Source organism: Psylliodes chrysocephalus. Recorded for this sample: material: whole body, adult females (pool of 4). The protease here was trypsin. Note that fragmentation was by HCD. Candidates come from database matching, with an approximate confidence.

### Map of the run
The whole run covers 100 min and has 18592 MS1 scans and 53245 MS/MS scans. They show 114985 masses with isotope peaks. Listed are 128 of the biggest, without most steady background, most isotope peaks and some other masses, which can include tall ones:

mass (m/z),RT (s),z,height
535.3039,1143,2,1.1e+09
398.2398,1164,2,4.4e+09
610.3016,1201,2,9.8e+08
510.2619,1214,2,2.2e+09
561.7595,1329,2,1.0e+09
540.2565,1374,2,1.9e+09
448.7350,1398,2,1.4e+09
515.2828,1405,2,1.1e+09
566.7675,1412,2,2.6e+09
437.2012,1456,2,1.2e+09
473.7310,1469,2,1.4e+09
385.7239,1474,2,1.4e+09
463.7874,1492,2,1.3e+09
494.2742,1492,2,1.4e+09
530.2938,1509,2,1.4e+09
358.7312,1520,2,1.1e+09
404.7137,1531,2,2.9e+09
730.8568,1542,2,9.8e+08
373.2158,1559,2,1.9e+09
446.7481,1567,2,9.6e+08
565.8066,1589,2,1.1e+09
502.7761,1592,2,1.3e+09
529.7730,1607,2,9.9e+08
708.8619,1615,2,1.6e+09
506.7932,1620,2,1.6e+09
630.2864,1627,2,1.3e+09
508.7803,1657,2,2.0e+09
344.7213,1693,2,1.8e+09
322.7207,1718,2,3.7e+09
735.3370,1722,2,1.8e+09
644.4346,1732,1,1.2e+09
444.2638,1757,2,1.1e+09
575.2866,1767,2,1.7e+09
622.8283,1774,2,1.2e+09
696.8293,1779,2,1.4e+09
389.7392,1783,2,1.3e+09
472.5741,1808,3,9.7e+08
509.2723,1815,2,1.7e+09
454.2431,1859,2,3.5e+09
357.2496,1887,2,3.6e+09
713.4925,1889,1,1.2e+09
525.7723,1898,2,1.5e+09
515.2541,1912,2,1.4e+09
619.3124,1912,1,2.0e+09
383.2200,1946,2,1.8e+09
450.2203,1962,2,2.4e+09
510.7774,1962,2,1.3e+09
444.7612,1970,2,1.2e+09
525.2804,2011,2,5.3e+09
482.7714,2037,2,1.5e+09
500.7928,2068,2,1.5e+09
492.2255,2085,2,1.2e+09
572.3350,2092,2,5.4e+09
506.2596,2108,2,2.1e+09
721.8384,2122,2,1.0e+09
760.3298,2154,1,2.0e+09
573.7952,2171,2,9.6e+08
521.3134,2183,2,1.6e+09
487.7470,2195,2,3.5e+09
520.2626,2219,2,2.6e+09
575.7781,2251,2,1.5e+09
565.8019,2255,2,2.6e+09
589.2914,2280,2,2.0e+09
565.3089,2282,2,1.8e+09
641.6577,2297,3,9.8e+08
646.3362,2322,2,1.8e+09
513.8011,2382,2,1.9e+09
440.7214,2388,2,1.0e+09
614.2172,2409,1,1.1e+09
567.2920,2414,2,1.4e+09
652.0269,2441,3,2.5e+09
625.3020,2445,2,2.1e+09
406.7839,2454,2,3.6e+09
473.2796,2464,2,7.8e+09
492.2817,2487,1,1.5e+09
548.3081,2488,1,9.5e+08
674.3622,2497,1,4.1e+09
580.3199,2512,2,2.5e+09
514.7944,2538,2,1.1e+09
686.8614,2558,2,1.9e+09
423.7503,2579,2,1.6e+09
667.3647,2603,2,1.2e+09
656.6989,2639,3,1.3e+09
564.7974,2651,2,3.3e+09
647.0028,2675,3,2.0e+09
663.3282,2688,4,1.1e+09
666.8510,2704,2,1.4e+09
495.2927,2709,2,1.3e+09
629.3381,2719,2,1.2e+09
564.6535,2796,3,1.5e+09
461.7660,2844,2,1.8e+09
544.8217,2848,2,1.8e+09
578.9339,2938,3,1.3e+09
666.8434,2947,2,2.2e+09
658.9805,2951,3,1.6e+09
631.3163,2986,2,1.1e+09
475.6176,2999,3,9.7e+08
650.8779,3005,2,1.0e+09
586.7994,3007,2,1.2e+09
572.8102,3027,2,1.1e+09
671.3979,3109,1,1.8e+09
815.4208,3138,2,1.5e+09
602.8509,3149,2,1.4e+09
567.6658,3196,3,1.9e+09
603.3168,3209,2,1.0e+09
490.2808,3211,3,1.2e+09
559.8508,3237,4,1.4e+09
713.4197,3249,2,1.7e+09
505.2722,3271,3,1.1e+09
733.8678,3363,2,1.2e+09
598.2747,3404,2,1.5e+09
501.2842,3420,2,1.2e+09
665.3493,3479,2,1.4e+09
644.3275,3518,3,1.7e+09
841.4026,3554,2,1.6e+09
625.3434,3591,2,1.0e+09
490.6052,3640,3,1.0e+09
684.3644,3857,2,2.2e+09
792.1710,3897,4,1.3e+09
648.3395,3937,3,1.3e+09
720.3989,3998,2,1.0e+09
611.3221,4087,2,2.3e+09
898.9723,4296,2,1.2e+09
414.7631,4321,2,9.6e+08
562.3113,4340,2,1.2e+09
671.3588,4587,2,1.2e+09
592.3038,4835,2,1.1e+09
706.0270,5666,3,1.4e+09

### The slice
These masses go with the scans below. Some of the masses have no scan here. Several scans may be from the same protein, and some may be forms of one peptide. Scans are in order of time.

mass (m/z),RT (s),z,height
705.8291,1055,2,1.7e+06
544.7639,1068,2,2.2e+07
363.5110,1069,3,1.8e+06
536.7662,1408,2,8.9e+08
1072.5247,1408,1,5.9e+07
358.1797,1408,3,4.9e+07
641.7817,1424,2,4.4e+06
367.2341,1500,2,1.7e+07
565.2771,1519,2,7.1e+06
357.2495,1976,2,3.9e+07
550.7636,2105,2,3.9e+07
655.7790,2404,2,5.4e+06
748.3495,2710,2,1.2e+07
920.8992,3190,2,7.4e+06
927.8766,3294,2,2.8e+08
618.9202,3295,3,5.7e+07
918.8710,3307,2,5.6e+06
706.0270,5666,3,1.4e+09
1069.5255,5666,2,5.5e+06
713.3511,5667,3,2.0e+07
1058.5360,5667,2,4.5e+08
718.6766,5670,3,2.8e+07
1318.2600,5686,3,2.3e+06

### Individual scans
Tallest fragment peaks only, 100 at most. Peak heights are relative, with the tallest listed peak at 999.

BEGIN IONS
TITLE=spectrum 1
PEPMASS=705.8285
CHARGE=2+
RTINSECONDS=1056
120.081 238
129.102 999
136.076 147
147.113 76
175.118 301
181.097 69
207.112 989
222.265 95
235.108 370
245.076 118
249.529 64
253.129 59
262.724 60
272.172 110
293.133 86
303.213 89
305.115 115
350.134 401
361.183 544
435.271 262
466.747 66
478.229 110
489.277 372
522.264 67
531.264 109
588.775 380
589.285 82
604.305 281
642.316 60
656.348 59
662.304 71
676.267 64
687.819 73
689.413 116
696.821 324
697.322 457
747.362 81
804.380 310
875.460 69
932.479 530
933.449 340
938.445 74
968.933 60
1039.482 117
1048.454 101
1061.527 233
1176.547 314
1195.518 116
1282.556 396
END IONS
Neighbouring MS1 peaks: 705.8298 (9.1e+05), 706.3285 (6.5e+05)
Top candidate: unassigned

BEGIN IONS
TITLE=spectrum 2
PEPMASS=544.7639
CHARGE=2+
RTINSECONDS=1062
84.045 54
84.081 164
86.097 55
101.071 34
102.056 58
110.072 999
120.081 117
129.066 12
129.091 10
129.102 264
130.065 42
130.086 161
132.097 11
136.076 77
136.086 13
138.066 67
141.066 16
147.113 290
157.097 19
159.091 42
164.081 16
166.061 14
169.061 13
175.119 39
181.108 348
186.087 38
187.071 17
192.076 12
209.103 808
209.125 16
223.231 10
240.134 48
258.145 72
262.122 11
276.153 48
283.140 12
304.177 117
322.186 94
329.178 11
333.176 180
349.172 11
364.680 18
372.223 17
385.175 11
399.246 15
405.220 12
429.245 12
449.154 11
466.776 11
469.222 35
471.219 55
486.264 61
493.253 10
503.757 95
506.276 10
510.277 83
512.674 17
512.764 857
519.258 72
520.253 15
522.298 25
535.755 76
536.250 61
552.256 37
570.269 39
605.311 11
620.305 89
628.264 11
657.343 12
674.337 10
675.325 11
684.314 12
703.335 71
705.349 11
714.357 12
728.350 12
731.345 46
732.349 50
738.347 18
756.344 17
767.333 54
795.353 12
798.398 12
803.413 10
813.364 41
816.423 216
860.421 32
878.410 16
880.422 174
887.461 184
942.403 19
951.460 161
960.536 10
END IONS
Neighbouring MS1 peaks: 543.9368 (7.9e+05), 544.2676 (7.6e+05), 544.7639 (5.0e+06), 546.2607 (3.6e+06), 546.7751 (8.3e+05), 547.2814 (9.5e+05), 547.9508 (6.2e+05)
Top candidate: HALM[+15.9949]TWGEK
Certainty: 99%
Source protein: EF-hand domain-containing protein (PSYICH_LOCUS14767, A0A9P0D530)
Peak assignments:
- E-H2O immonium, 84.045
- K-NH3 immonium, 84.081
- L/I immonium, 86.097
- E immonium, 102.056
- H immonium, 110.072
- y1-H2O, 129.102
- y1-NH3, 130.086
- y1, 147.113
- W immonium, 159.091
- GE-H2O internal, 169.061
- a2, 181.108
- GE internal, 187.071
- b2, 209.103
- y2-H2O, 258.145
- y2, 276.153
- b3-H2O, 304.177
- b3, 322.186
- y3, 333.176
- b4-CH4SO, 405.220
- b4, 469.222
- parent-CH4SO++, 512.764
- y4, 519.258
- parent-H2O++, 535.755
- parent-NH3++, 536.250
- b5-H2O, 552.256
- b5, 570.269
- y5, 620.305
- y6-CH4SO, 703.335
- a6, 728.350
- b6-H2O, 738.347
- b6, 756.344
- y6, 767.333
- b7-H2O, 795.353
- b7, 813.364
- y7-CH4SO, 816.423
- b8-CH4SO, 878.410
- y7, 880.422
- y8-CH4SO, 887.461
- b8, 942.403
- y8, 951.460

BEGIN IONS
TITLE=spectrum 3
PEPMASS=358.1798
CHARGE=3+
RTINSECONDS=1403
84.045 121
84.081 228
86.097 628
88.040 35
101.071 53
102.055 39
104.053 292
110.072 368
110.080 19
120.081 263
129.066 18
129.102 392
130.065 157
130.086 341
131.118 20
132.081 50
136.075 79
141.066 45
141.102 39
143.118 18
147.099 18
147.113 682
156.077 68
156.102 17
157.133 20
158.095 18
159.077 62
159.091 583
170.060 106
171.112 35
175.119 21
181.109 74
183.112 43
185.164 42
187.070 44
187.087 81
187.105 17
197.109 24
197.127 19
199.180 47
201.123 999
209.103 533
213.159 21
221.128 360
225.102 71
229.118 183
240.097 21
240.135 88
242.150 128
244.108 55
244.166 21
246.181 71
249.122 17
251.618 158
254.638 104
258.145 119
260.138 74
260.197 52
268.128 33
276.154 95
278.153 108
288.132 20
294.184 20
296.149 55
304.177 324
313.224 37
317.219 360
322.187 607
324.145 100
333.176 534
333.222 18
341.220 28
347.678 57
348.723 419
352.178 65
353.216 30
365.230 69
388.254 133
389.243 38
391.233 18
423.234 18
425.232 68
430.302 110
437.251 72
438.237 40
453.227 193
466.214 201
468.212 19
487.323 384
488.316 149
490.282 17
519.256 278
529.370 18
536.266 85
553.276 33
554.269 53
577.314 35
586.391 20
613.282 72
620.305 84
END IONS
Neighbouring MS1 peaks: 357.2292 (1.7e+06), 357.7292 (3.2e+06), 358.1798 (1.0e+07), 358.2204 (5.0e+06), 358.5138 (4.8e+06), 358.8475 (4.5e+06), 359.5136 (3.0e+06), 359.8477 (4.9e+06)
Relative to scan 2, the neutral mass is about 16.00 Da lighter. Recurring here: scan 2's b2, b3, y1, y2, y3, y4 and y5. Moved by the same mass: that scan's b4 to 453.227.
Top candidate: HALMTWGEK
Certainty: 99%
Source protein: EF-hand domain-containing protein (PSYICH_LOCUS14767, A0A9P0D530)
Peak assignments:
- E-H2O immonium, 84.045
- K-NH3 immonium, 84.081
- L/I immonium, 86.097
- E immonium, 102.055
- M immonium, 104.053
- H immonium, 110.072
- y1-H2O, 129.102
- y1-NH3, 130.086
- y1, 147.113
- GE-CO internal, 159.077
- W immonium, 159.091
- a2, 181.109
- GE internal, 187.070
- b2, 209.103
- WG internal, 244.108
- y4-NH3++, 251.618
- y2-H2O, 258.145
- TW-CO internal, 260.138
- y2, 276.154
- TW internal, 288.132
- b3-H2O, 304.177
- b3, 322.187
- y3, 333.176
- parent-H2O+++, 352.178
- a4, 425.232
- b4, 453.227
- y4, 519.256
- b5-H2O, 536.266
- y5, 620.305

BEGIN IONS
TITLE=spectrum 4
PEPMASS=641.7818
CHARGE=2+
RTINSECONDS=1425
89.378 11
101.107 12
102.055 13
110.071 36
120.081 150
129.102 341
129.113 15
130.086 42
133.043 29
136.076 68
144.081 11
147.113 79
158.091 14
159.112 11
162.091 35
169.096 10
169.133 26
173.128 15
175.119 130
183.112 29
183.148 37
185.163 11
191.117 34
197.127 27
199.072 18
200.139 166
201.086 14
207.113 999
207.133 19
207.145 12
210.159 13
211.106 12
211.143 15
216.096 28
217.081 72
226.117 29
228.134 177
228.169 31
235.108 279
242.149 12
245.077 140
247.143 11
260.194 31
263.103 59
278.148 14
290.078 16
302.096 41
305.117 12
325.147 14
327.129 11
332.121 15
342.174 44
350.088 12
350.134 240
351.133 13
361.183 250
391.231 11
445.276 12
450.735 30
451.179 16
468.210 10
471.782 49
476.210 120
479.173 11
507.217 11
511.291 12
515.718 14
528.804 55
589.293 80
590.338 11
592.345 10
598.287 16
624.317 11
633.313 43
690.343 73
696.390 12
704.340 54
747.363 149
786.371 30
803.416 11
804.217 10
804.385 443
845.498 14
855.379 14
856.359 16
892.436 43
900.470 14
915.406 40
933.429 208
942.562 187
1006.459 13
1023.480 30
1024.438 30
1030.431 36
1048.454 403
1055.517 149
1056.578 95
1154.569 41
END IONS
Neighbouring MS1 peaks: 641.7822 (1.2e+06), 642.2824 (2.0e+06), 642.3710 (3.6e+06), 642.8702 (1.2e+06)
Top candidate: SFDEGGTIDGER
Certainty: 99%
Source protein: EF-hand domain-containing protein (PSYICH_LOCUS14767, A0A9P0D530)
Peak assignments:
- E immonium, 102.055
- F immonium, 120.081
- R immonium, 129.113
- y1-NH3, 158.091
- y1, 175.119
- a2, 207.113
- GGT internal, 216.096
- DE-CO internal, 217.081
- b2, 235.108
- DE internal, 245.077
- FD internal, 263.103
- DEG internal, 302.096
- b3-H2O, 332.121
- b3, 350.134
- y3, 361.183
- a4, 451.179
- y4, 476.210
- b4, 479.173
- y5, 589.293
- y6, 690.343
- y7, 747.363
- y8-H2O, 786.371
- y8, 804.385
- y9, 933.429
- y10, 1048.454

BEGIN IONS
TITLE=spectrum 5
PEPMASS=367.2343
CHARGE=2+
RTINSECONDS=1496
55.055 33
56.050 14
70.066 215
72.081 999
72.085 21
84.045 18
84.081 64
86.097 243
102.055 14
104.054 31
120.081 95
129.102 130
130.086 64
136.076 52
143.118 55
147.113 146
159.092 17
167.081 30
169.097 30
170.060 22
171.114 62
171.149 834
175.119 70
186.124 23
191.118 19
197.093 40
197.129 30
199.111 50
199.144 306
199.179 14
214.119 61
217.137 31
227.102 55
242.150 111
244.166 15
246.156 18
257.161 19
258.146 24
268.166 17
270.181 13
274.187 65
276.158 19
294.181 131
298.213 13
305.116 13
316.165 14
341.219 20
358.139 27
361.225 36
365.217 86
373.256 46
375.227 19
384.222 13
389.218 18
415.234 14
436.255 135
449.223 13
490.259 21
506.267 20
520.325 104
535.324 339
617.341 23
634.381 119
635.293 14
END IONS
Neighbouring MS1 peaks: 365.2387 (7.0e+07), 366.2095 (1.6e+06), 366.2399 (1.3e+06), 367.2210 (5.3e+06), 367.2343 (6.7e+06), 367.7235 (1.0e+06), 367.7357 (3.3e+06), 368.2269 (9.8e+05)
Top candidate: VVVAAFK
Certainty: 99%
Source protein: EF-hand domain-containing protein (PSYICH_LOCUS14767, A0A9P0D530)
Peak assignments:
- V immonium, 72.081
- K-NH3 immonium, 84.081
- F immonium, 120.081
- y1-H2O, 129.102
- y1-NH3, 130.086
- VA-CO internal, 143.118
- y1, 147.113
- VA internal, 171.114
- a2, 171.149
- b2, 199.144
- VAA internal, 242.150
- y5++, 268.166
- VVA internal, 270.181
- y2, 294.181
- b3, 298.213
- VVAA internal, 341.219
- y3, 365.217
- VAAF internal, 389.218
- y4, 436.255
- y5, 535.324

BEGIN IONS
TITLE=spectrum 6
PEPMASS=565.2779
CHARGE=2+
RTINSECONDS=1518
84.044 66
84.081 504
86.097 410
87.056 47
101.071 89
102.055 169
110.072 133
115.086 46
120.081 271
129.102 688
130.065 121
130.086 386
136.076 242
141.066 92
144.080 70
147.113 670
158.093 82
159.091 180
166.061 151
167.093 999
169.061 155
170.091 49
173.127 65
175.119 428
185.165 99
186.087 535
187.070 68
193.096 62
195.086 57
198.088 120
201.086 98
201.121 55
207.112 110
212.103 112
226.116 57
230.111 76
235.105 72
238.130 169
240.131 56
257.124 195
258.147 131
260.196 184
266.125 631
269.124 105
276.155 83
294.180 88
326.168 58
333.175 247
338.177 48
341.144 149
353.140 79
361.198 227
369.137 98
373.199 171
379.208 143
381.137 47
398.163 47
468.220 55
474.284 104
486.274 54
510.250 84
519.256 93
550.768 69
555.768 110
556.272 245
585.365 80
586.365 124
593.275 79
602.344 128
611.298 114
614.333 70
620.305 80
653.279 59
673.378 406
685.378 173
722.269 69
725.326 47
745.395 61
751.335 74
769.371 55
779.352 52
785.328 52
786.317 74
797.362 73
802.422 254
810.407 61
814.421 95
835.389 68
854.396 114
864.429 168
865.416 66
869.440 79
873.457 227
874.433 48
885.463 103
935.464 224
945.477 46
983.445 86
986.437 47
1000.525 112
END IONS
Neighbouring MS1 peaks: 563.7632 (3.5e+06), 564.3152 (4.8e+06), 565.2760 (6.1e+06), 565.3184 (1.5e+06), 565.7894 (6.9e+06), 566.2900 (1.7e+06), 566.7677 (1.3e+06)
Compared with scan 3, this peptide measures about 57.02 Da heavier. The peaks in common include scan 3's y1, y2, y3, y4 and y5. Moved by the same mass: scan 3's b2 to 266.125, b3 to 379.208, b4 to 510.250.
Top candidate: H[+57.0215]ALMTWGEK
Certainty: 60%
Close rivals: [+57.0215]-HALMTWGEK (prob. 30%)
Too few site-determining ions to place the modification firmly.
Source protein: EF-hand domain-containing protein (PSYICH_LOCUS14767, A0A9P0D530)
Peak assignments (best match):
- E-H2O immonium, 84.044
- K-NH3 immonium, 84.081
- L/I immonium, 86.097
- E immonium, 102.055
- H immonium, 110.072
- y1-H2O, 129.102
- y1-NH3, 130.086
- y1, 147.113
- W immonium, 159.091
- a1, 167.093
- a2, 238.130
- y2-H2O, 258.147
- b2, 266.125
- y2, 276.155
- y3, 333.175
- b3-H2O, 361.198
- b3, 379.208
- b4, 510.250
- y4, 519.256
- parent-H2O++, 556.272
- b5, 611.298
- y5, 620.305
- y6, 751.335
- b7, 854.396
- y7, 864.429
- y8, 935.464
- b8, 983.445

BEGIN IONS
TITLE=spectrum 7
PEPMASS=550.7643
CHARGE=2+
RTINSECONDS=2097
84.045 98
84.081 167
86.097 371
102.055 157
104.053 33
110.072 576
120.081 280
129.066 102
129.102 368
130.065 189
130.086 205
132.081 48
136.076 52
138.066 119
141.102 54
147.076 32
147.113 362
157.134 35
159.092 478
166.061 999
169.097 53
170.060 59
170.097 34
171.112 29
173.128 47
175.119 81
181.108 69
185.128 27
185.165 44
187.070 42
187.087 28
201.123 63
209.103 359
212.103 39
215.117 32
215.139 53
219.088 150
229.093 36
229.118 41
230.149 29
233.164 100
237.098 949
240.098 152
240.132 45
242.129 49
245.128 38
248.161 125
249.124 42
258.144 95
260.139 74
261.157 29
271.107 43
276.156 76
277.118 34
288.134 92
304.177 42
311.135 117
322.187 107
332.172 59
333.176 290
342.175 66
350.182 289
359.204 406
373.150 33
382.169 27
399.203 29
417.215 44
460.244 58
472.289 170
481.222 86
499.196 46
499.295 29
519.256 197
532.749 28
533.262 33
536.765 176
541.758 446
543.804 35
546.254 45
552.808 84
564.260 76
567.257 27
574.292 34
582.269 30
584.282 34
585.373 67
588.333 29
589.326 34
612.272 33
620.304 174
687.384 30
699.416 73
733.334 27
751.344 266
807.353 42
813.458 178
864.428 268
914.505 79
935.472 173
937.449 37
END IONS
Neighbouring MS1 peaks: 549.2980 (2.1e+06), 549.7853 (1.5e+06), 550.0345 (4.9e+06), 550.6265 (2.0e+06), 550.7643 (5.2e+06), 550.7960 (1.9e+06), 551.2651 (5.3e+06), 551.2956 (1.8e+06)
Against scan 3, this peptide measures about 28.00 Da heavier. Shared peaks include that scan's y1, y2, y3, y4 and y5. Shifted by that mass: scan 3's b2 to 237.098, b3 to 350.182, b4 to 481.222.
Top candidate: [+27.9949]-HALMTWGEK
Certainty: 90%
Source protein: EF-hand domain-containing protein (PSYICH_LOCUS14767, A0A9P0D530)
Peak assignments:
- E-H2O immonium, 84.045
- K-NH3 immonium, 84.081
- L/I immonium, 86.097
- E immonium, 102.055
- M immonium, 104.053
- H immonium, 110.072
- y1-H2O, 129.102
- y1-NH3, 130.086
- a1, 138.066
- y1, 147.113
- AL-CO internal, 157.134
- W immonium, 159.092
- b1, 166.061
- AL internal, 185.128
- GE internal, 187.070
- a2, 209.103
- b2-H2O, 219.088
- b2, 237.098
- y2-H2O, 258.144
- TW-CO internal, 260.139
- y2, 276.156
- TW internal, 288.134
- a3, 322.187
- b3-H2O, 332.172
- y3, 333.176
- b3, 350.182
- WGE internal, 373.150
- ALMT internal, 417.215
- b4, 481.222
- y4, 519.256
- parent-H2O++, 541.758
- b5-H2O, 564.260
- b5, 582.269
- y5, 620.304
- y6-H2O, 733.334
- y6, 751.344
- b7-H2O, 807.353
- y7, 864.428
- y8, 935.472

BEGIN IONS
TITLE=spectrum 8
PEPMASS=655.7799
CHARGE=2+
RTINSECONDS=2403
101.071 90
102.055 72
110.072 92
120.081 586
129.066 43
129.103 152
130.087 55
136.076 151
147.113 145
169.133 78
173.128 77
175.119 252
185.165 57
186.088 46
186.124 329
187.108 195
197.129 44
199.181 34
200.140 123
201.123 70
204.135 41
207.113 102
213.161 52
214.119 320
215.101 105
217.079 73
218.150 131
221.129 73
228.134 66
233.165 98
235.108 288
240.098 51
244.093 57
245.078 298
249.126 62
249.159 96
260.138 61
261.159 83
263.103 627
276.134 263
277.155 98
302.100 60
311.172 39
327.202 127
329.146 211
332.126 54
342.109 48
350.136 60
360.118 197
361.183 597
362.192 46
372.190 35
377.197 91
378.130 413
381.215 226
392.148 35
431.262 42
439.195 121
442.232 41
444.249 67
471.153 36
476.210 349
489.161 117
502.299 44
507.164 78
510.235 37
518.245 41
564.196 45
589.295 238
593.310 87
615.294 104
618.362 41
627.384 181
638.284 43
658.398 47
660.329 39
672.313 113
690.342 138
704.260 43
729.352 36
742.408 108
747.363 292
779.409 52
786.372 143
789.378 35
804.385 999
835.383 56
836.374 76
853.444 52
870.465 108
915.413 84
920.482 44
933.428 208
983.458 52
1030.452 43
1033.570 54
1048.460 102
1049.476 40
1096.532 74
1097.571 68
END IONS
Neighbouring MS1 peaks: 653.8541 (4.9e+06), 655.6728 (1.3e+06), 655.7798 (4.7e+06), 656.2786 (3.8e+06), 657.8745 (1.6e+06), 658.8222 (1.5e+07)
Relative to scan 4, the neutral mass is about 28.00 Da heavier. The peaks in common include scan 4's y3, y4, y5, y6, y7, y8, y9 and y10. Shifted by that mass: scan 4's b2 to 263.103, b3 to 378.130.
Top candidate: S[+27.9949]FDEGGTIDGER
Certainty: 75%
Close rivals: [+27.9949]-SFDEGGTIDGER (prob. 10%)
Too few site-determining ions to place the modification firmly.
Source protein: EF-hand domain-containing protein (PSYICH_LOCUS14767, A0A9P0D530)
Peak assignments (best match):
- E immonium, 102.055
- F immonium, 120.081
- y1, 175.119
- a2, 235.108
- EGG internal, 244.093
- DE internal, 245.078
- b2, 263.103
- DEG internal, 302.100
- a3, 350.136
- b3-H2O, 360.118
- y3, 361.183
- b3, 378.130
- FDE internal, 392.148
- y4, 476.210
- b4-H2O, 489.161
- b5, 564.196
- y5, 589.295
- y6, 690.342
- y7-H2O, 729.352
- y7, 747.363
- y8-H2O, 786.372
- y8, 804.385
- y9-H2O, 915.413
- y9, 933.428
- y10-H2O, 1030.452
- y10, 1048.460

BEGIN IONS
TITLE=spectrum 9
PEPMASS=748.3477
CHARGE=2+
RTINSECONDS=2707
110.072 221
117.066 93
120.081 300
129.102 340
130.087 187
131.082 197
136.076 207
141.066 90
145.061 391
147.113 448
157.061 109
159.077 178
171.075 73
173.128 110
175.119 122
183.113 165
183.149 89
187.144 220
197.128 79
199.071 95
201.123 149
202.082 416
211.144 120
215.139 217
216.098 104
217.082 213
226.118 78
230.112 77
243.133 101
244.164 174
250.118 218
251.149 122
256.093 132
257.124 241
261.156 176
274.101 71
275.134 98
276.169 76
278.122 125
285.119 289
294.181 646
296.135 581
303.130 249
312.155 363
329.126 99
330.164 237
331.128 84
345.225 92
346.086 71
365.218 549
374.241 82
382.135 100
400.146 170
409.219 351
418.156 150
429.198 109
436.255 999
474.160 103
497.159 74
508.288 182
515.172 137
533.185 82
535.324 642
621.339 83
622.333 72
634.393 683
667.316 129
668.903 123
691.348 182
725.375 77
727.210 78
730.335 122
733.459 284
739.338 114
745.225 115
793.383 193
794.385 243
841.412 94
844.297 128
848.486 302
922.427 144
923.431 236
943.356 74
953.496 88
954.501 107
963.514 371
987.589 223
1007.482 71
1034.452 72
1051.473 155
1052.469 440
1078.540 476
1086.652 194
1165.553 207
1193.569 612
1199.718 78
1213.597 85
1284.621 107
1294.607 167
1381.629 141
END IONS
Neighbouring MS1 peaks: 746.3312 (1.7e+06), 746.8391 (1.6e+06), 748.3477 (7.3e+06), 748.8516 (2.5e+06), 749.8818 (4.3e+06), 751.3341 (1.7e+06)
Relative to scan 5, the neutral mass is about 762.23 Da heavier. Shared peaks include that scan's y1, y2, y3, y4 and y5.
Top candidate: SGGTDDDDVVVAAFK
Certainty: 99%
Source protein: EF-hand domain-containing protein (PSYICH_LOCUS14767, A0A9P0D530)
Peak assignments:
- a2, 117.066
- F immonium, 120.081
- y1-H2O, 129.102
- y1-NH3, 130.087
- GT-CO internal, 131.082
- GT-H2O internal, 141.066
- b2, 145.061
- y1, 147.113
- GT internal, 159.077
- TD-H2O internal, 199.071
- b3, 202.082
- GGT internal, 216.098
- TD internal, 217.082
- GTD-H2O internal, 256.093
- GTD internal, 274.101
- a4, 275.134
- y2-H2O, 276.169
- b4-H2O, 285.119
- y2, 294.181
- b4, 303.130
- DDD internal, 346.086
- y3, 365.218
- b5-H2O, 400.146
- b5, 418.156
- DDVV internal, 429.198
- y4, 436.255
- b6-H2O, 515.172
- b6, 533.185
- y5, 535.324
- y6, 634.393
- y13-H2O++, 667.316
- y7, 733.459
- parent-H2O++, 739.338
- b8-H2O, 745.225
- b9-H2O, 844.297
- y8, 848.486
- b10-H2O, 943.356
- y9, 963.514
- y10, 1078.540
- y11, 1193.569
- y12, 1294.607

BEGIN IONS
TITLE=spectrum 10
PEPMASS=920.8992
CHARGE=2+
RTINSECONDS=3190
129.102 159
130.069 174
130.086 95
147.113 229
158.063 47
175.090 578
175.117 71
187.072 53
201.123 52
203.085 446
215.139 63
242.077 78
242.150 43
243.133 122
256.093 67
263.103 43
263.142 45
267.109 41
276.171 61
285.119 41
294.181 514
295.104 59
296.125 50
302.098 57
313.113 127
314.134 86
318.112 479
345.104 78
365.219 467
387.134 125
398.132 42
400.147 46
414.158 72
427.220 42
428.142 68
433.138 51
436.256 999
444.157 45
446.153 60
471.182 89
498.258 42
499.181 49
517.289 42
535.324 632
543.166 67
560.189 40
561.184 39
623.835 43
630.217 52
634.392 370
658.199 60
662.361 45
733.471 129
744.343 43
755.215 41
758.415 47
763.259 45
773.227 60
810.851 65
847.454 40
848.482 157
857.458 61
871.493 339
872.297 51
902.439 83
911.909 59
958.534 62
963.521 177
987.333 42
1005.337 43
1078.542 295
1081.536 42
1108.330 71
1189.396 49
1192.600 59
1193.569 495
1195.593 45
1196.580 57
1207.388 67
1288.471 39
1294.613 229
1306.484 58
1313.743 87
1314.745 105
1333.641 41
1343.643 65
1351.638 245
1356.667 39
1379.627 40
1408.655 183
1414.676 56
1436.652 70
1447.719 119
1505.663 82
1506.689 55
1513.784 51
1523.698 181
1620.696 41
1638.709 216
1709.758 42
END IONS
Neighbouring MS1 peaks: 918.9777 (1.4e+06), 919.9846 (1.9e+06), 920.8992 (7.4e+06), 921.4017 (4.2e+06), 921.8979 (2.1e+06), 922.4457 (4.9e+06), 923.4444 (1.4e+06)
Against scan 9, the neutral mass is about 345.10 Da heavier. Recurring here: scan 9's y5, y6, y7, y8, y9, y10, y11 and y12. Shifted by that mass: that scan's b5 to 763.259 (b8 here).
Top candidate: MADS[+27.9949]GGTDDDDVVVAAFK
Certainty: 85%
Source protein: EF-hand domain-containing protein (PSYICH_LOCUS14767, A0A9P0D530)
Peak assignments:
- y1-H2O, 129.102
- y1-NH3, 130.086
- y1, 147.113
- a2, 175.090
- AD internal, 187.072
- b2, 203.085
- VAA internal, 242.150
- y2-H2O, 276.171
- y2, 294.181
- ADS[+27.9949] internal, 302.098
- b3, 318.112
- DS[+27.9949]GG internal, 345.104
- y3, 365.219
- b4, 433.138
- y4, 436.256
- y5, 535.324
- b7-H2O, 630.217
- y6, 634.392
- y7, 733.471
- b8, 763.259
- y16-H2O++, 810.851
- y8, 848.482
- parent-H2O++, 911.909
- y9, 963.521
- y10, 1078.542
- b11, 1108.330
- b12-H2O, 1189.396
- y11, 1193.569
- b12, 1207.388
- b13-H2O, 1288.471
- y12, 1294.613
- b13, 1306.484
- y13-H2O, 1333.641
- y13, 1351.638
- y14, 1408.655
- y15-H2O, 1505.663
- y15, 1523.698
- y16-H2O, 1620.696
- y16, 1638.709
- y17, 1709.758

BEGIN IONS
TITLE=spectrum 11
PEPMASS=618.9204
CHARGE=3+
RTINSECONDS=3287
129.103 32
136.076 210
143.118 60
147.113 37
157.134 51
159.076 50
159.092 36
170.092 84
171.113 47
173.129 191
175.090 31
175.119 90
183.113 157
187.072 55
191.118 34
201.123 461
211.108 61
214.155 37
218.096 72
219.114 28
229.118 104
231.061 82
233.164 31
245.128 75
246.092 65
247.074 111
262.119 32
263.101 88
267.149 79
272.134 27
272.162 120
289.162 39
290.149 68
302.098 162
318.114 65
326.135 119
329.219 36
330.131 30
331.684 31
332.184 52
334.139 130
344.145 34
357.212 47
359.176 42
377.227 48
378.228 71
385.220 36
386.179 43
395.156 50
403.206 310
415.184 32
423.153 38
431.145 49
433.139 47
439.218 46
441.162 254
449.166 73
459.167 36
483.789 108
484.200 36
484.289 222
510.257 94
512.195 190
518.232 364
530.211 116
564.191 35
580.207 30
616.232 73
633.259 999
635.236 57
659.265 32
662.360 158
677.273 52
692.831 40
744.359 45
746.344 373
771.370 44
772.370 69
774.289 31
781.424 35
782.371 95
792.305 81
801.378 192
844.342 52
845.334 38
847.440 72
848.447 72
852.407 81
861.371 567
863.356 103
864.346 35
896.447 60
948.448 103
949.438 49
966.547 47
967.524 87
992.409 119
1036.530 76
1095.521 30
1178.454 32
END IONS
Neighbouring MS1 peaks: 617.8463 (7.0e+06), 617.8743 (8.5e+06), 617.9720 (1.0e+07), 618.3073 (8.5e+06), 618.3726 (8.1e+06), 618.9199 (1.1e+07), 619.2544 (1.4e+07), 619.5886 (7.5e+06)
Top candidate: EVDDAFDAMDIDDNNR
Certainty: 99%
Source protein: EF-hand domain-containing protein (PSYICH_LOCUS14767, A0A9P0D530)
Peak assignments:
- DA-CO internal, 159.076
- y1, 175.119
- DA internal, 187.072
- AF-CO internal, 191.118
- a2, 201.123
- b2-H2O, 211.108
- AF internal, 219.114
- b2, 229.118
- DD internal, 231.061
- MD internal, 247.074
- FD internal, 263.101
- y2-NH3, 272.134
- y2, 289.162
- DDA internal, 302.098
- DAM internal, 318.114
- b3-H2O, 326.135
- VDD internal, 330.131
- DAF internal, 334.139
- b3, 344.145
- y3-NH3, 386.179
- y3, 403.206
- DAMD internal, 433.139
- b4-H2O, 441.162
- DDAF internal, 449.166
- b4, 459.167
- b5-H2O, 512.195
- y4, 518.232
- b5, 530.211
- y5-NH3, 616.232
- y5, 633.259
- b6-H2O, 659.265
- b6, 677.273
- y6, 746.344
- b7-H2O, 774.289
- b7, 792.305
- y7-NH3, 844.342
- b8-H2O, 845.334
- y7, 861.371
- y8, 992.409
Another precursor seems to contribute: AAFFGFYDTAK (2+), giving y1 147.113, b3 290.149, y6 744.359, y7 801.378, y8 948.448, y9 1095.521

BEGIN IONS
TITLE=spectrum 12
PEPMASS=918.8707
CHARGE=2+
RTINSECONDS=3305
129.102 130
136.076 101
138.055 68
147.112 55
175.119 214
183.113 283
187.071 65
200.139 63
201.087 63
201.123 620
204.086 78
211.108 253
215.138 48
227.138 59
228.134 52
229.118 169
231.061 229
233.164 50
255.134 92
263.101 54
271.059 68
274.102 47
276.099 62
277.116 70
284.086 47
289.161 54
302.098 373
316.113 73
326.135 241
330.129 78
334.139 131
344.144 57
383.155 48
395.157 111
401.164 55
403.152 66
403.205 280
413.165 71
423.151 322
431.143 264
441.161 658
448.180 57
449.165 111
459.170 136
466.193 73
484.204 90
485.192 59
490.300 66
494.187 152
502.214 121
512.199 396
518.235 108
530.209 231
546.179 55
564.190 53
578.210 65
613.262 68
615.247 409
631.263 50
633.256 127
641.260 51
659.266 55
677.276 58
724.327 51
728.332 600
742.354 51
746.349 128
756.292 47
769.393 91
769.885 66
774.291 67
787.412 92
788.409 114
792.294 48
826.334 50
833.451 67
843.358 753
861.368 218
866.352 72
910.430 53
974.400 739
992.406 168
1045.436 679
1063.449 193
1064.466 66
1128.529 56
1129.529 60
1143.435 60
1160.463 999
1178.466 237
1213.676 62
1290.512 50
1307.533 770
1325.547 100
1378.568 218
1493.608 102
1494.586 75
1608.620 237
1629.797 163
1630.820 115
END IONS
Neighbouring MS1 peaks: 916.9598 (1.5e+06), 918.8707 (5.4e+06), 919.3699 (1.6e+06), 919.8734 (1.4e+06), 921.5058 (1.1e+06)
Compared with scan 11, this peptide measures about 18.01 Da lighter. Recurring here: that scan's b3, b4, b5, b6, y1, y2, y3 and y4. Moved by the same mass: scan 11's y5 to 615.247, y6 to 728.332, y7 to 843.358, y8 to 974.400.
Top candidate: EVDDAFDAMDID[-18.0106]DNNR
Certainty: 65%
Close rivals: EVDDAFDAMD[-18.0106]IDDNNR (prob. 15%); EVDDAFDAMDIDD[-18.0106]NNR (prob. 5%)
Too few site-determining ions to place the modification firmly.
Source protein: EF-hand domain-containing protein (PSYICH_LOCUS14767, A0A9P0D530)
Peak assignments (best match):
- y1, 175.119
- DA internal, 187.071
- a2, 201.123
- b2-H2O, 211.108
- b2, 229.118
- DD internal, 231.061
- FD internal, 263.101
- y2, 289.161
- DDA internal, 302.098
- b3-H2O, 326.135
- VDD internal, 330.129
- DAF internal, 334.139
- b3, 344.144
- VDDA internal, 401.164
- y3, 403.205
- b4-H2O, 441.161
- DDAF internal, 449.165
- b4, 459.170
- a5, 502.214
- b5-H2O, 512.199
- y4, 518.235
- b5, 530.209
- y5, 615.247
- b6-H2O, 659.266
- b6, 677.276
- y6, 728.332
- b7-H2O, 774.291
- y7-NH3, 826.334
- y7, 843.358
- y8, 974.400
- y9, 1045.436
- y10-NH3, 1143.435
- y10, 1160.463
- y11-NH3, 1290.512
- y11, 1307.533
- y12, 1378.568
- y13, 1493.608
- y14, 1608.620

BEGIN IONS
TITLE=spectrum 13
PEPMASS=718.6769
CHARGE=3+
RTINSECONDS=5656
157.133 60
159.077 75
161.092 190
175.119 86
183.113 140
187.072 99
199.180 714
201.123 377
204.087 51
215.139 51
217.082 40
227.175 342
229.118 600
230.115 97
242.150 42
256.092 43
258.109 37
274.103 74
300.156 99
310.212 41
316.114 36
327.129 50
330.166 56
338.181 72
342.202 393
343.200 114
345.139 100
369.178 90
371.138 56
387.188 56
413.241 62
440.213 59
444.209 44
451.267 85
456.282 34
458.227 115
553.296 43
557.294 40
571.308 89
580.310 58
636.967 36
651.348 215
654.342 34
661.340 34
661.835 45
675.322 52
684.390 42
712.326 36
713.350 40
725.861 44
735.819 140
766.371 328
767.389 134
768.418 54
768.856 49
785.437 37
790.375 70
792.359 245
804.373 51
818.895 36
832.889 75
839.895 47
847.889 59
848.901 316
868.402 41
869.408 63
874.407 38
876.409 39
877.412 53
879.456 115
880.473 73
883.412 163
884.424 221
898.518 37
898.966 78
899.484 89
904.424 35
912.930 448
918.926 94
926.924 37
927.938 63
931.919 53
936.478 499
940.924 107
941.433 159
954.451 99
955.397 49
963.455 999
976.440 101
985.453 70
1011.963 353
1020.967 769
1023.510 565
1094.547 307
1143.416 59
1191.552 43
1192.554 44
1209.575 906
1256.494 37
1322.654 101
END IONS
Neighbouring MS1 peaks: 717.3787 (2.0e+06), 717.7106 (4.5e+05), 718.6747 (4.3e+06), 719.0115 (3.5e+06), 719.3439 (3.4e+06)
Top candidate: IDTGALITLLTAAQEEEGEAA and a calcium ion in place of two protons (+37.947 Da), position not fixed by the fragments
Certainty: 40%
Source protein: EF-hand domain-containing protein (PSYICH_LOCUS14767, A0A9P0D530), if the peptide is right
Peak assignments:
- y2, 161.092
- a2, 201.123
- b2, 229.118
- b3, 330.166
- b4-H2O, 369.178
- b4, 387.188
- b5-H2O, 440.213
- b5, 458.227
- b6-H2O, 553.296
- b6, 571.308
- b7, 684.390
- b8, 785.437
- b9, 898.518
- y11, 1143.416
- y12, 1256.494

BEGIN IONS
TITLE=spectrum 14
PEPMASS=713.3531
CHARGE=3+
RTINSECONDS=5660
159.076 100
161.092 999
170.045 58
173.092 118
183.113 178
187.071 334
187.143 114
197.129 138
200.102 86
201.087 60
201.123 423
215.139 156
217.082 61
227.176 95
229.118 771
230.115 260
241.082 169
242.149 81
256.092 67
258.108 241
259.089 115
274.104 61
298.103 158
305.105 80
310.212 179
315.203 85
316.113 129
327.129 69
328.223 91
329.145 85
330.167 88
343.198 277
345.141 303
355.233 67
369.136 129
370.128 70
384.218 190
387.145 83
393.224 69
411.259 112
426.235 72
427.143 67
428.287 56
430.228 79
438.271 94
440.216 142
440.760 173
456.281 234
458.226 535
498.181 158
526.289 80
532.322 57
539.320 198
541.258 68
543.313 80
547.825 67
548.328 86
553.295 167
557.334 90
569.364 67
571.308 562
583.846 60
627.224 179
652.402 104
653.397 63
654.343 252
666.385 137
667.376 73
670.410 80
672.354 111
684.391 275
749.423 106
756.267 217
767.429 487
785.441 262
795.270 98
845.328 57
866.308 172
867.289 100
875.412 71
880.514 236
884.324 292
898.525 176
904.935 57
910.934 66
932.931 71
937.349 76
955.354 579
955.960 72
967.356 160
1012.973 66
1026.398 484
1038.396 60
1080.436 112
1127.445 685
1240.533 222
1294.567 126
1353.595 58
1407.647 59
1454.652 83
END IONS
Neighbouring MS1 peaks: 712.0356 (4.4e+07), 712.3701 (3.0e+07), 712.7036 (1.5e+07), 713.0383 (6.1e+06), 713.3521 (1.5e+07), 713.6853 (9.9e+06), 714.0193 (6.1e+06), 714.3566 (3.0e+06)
Top candidate: IDTGALITLLTAAQEEEGEAA + a sodium ion in place of a proton (+21.982 Da) (site open)
Certainty: 90%
Source protein: EF-hand domain-containing protein (PSYICH_LOCUS14767, A0A9P0D530)
Peak assignments:
- TG internal, 159.076
- y2, 161.092
- TA internal, 173.092
- EG internal, 187.071
- IT-CO internal, 187.143
- IT-H2O internal, 197.129
- AQ internal, 200.102
- a2, 201.123
- IT internal, 215.139
- DT internal, 217.082
- LI internal, 227.176
- b2, 229.118
- TGA internal, 230.115
- GAL internal, 242.149
- DTG-H2O internal, 256.092
- QE internal, 258.108
- DTG internal, 274.104
- EEG-H2O internal, 298.103
- LIT-H2O internal, 310.212
- EEG internal, 316.113
- LIT internal, 328.223
- AQE internal, 329.145
- b3, 330.167
- TGAL internal, 343.198
- DTGA internal, 345.141
- GALI internal, 355.233
- y4, 369.136
- a5, 430.228
- b5-H2O, 440.216
- b5, 458.226
- y5, 498.181
- a6, 543.313
- b6-H2O, 553.295
- b6, 571.308
- y6, 627.224
- b7-H2O, 666.385
- b7, 684.391
- y7, 756.267
- b8-H2O, 767.429
- b8, 785.441
- y8-H2O, 866.308
- y8-NH3, 867.289
- b9-H2O, 880.514
- y8, 884.324
- b9, 898.525
- y9-H2O, 937.349
- y9, 955.354
- y10, 1026.398
- y11, 1127.445
- y12, 1240.533
- y14, 1454.652

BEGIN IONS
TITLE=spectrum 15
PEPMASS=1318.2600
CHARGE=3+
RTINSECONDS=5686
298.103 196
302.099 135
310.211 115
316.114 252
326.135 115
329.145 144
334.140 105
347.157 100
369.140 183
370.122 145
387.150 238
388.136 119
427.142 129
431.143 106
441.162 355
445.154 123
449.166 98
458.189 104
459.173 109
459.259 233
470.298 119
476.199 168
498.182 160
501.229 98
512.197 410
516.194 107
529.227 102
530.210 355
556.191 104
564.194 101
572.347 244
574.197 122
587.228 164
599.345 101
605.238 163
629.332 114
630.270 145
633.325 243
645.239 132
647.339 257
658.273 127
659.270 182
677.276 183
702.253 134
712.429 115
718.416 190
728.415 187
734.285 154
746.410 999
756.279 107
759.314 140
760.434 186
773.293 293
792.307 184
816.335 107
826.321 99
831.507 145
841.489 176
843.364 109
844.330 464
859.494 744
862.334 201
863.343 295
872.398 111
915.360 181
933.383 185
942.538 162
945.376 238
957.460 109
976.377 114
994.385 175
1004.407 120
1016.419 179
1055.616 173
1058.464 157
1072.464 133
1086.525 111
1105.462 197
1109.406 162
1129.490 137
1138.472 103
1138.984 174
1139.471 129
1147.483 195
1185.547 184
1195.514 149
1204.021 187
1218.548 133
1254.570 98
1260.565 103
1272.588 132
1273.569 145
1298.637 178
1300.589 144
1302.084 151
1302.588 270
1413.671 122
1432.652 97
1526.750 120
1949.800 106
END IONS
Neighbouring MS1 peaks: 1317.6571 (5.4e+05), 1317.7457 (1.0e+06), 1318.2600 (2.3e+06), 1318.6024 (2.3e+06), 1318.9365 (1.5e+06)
Top candidate: EVDDAFDAMDIDDNNRIDTGALITLLTAAQEEEGEAA selected as M+1
Certainty: 85%
Source protein: EF-hand domain-containing protein (PSYICH_LOCUS14767, A0A9P0D530)
Peak assignments:
- EEG-H2O internal, 298.103
- DDA internal, 302.099
- EEG internal, 316.114
- b3-H2O, 326.135
- y4-H2O, 329.145
- DAF internal, 334.140
- y4, 347.157
- QEE-H2O internal, 369.140
- EEE-H2O internal, 370.122
- QEE internal, 387.150
- EEE internal, 388.136
- b4-H2O, 441.162
- EEEG internal, 445.154
- DDAF internal, 449.166
- y5-H2O, 458.189
- b4, 459.173
- y5, 476.199
- b5-H2O, 512.197
- QEEE internal, 516.194
- b5, 530.210
- y6-H2O, 587.228
- y6, 605.238
- b6-H2O, 659.270
- b6, 677.276
- y7, 734.285
- b7, 792.307
- y8-H2O, 844.330
- y8, 862.334
- b8, 863.343
- y9-H2O, 915.360
- y9, 933.383
- b9-H2O, 976.377
- b9, 994.385
- y10, 1004.407
- y11, 1105.462
- b10, 1109.406
- b21-H2O++, 1138.472
- b21-NH3++, 1138.984
- b21++, 1147.483
- b22-NH3++, 1195.514
- b22++, 1204.021
- y12, 1218.548
- b23++, 1260.565
- b24-H2O++, 1302.084
- b24-NH3++, 1302.588
- y27-NH3++, 1413.671
- b17, 1949.800

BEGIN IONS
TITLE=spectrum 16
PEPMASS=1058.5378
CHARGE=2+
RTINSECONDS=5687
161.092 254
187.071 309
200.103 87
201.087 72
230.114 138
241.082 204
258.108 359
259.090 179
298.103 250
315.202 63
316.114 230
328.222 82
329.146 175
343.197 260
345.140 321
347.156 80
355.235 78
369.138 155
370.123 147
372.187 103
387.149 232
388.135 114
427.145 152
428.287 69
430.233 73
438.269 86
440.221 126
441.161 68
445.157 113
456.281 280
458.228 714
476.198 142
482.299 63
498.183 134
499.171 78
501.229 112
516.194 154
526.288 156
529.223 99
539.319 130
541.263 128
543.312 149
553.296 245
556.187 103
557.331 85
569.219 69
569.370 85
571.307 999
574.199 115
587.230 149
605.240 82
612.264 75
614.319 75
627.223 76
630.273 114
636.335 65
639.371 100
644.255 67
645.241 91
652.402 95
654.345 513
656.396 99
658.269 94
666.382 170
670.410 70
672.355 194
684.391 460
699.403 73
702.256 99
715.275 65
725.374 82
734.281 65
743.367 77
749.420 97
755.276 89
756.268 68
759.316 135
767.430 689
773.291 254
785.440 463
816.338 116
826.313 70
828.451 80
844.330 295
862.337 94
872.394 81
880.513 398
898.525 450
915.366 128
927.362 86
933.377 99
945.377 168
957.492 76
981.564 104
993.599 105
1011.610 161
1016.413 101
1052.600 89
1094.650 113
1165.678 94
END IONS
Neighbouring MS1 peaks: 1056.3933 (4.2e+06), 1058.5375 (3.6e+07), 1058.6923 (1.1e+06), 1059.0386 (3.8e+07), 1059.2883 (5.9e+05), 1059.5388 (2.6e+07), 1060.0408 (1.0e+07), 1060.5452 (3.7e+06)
Against scan 14, this peptide measures about 21.98 Da lighter. The peaks in common include that scan's b5, b6, b7, b8, b9 and y2. Moved by the same mass: scan 14's y4 to 347.156, y5 to 476.198, y6 to 605.240, y7 to 734.281, y8 to 862.337.
Top candidate: IDTGALITLLTAAQEEEGEAA
Certainty: 99%
Source protein: EF-hand domain-containing protein (PSYICH_LOCUS14767, A0A9P0D530)
Peak assignments:
- y2, 161.092
- EG internal, 187.071
- AQ internal, 200.103
- EA internal, 201.087
- TGA internal, 230.114
- EE-H2O internal, 241.082
- QE internal, 258.108
- EE internal, 259.090
- EEG-H2O internal, 298.103
- EEG internal, 316.114
- LIT internal, 328.222
- y4-H2O, 329.146
- TGAL internal, 343.197
- DTGA internal, 345.140
- y4, 347.156
- GALI internal, 355.235
- QEE-H2O internal, 369.138
- EEE-H2O internal, 370.123
- TAAQ internal, 372.187
- QEE internal, 387.149
- EEE internal, 388.135
- EEEG internal, 445.157
- b5, 458.228
- y5, 476.198
- QEEE internal, 516.194
- a6, 543.312
- b6-H2O, 553.296
- b6, 571.307
- y6-H2O, 587.230
- y6, 605.240
- a7, 656.396
- b7-H2O, 666.382
- b7, 684.391
- y7, 734.281
- b8-H2O, 767.430
- b8, 785.440
- y8-H2O, 844.330
- y8, 862.337
- b9-H2O, 880.513
- b9, 898.525
- y9-H2O, 915.366
- y9, 933.377
- b10-H2O, 993.599
- b10, 1011.610
- b11-H2O, 1094.650
- b12-H2O, 1165.678

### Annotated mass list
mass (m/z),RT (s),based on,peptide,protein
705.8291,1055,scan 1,unknown,-
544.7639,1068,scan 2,HALM[+15.9949]TWGEK,EF-hand domain-containing protein (A0A9P0D530)
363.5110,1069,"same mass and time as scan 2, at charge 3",HALM[+15.9949]TWGEK,EF-hand domain-containing protein (A0A9P0D530)
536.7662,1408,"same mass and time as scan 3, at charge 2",HALMTWGEK,EF-hand domain-containing protein (A0A9P0D530)
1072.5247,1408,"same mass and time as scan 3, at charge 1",HALMTWGEK,EF-hand domain-containing protein (A0A9P0D530)
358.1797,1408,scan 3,HALMTWGEK,EF-hand domain-containing protein (A0A9P0D530)
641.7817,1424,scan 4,SFDEGGTIDGER,EF-hand domain-containing protein (A0A9P0D530)
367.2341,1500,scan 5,VVVAAFK,EF-hand domain-containing protein (A0A9P0D530)
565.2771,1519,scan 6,H[+57.0215]ALMTWGEK (site uncertain),EF-hand domain-containing protein (A0A9P0D530)
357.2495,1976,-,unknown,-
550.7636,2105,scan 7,[+27.9949]-HALMTWGEK,EF-hand domain-containing protein (A0A9P0D530)
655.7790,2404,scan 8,S[+27.9949]FDEGGTIDGER (site uncertain),EF-hand domain-containing protein (A0A9P0D530)
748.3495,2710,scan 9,SGGTDDDDVVVAAFK,EF-hand domain-containing protein (A0A9P0D530)
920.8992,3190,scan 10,MADS[+27.9949]GGTDDDDVVVAAFK,EF-hand domain-containing protein (A0A9P0D530)
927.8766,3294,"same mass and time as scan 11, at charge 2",EVDDAFDAMDIDDNNR,EF-hand domain-containing protein (A0A9P0D530)
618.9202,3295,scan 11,EVDDAFDAMDIDDNNR,EF-hand domain-containing protein (A0A9P0D530)
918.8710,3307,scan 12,EVDDAFDAMDID[-18.0106]DNNR (site uncertain),EF-hand domain-containing protein (A0A9P0D530)
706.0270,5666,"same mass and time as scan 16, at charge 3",IDTGALITLLTAAQEEEGEAA,EF-hand domain-containing protein (A0A9P0D530)
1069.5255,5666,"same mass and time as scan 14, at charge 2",IDTGALITLLTAAQEEEGEAA with a sodium ion in place of a proton (+21.982 Da); the site is not settled,EF-hand domain-containing protein (A0A9P0D530)
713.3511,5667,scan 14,IDTGALITLLTAAQEEEGEAA + a sodium ion in place of a proton (+21.982 Da) (site open),EF-hand domain-containing protein (A0A9P0D530)
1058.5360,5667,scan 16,IDTGALITLLTAAQEEEGEAA,EF-hand domain-containing protein (A0A9P0D530)
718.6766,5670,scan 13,"IDTGALITLLTAAQEEEGEAA and a calcium ion in place of two protons (+37.947 Da), position not fixed by the fragments (only a guess)","EF-hand domain-containing protein (A0A9P0D530), if the peptide is right"
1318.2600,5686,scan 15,EVDDAFDAMDIDDNNRIDTGALITLLTAAQEEEGEAA selected as M+1,EF-hand domain-containing protein (A0A9P0D530)

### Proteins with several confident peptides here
- Scans 2, 3, 4, 5, 6, 7, 8, 9, 10, 11, 12, 14, 15 and 16: 8 peptides of EF-hand domain-containing protein (PSYICH_LOCUS14767, A0A9P0D530). These scans cover residues 117-146, 149-157 and 162-198 of its 198 residues. Scan 13 may belong here too.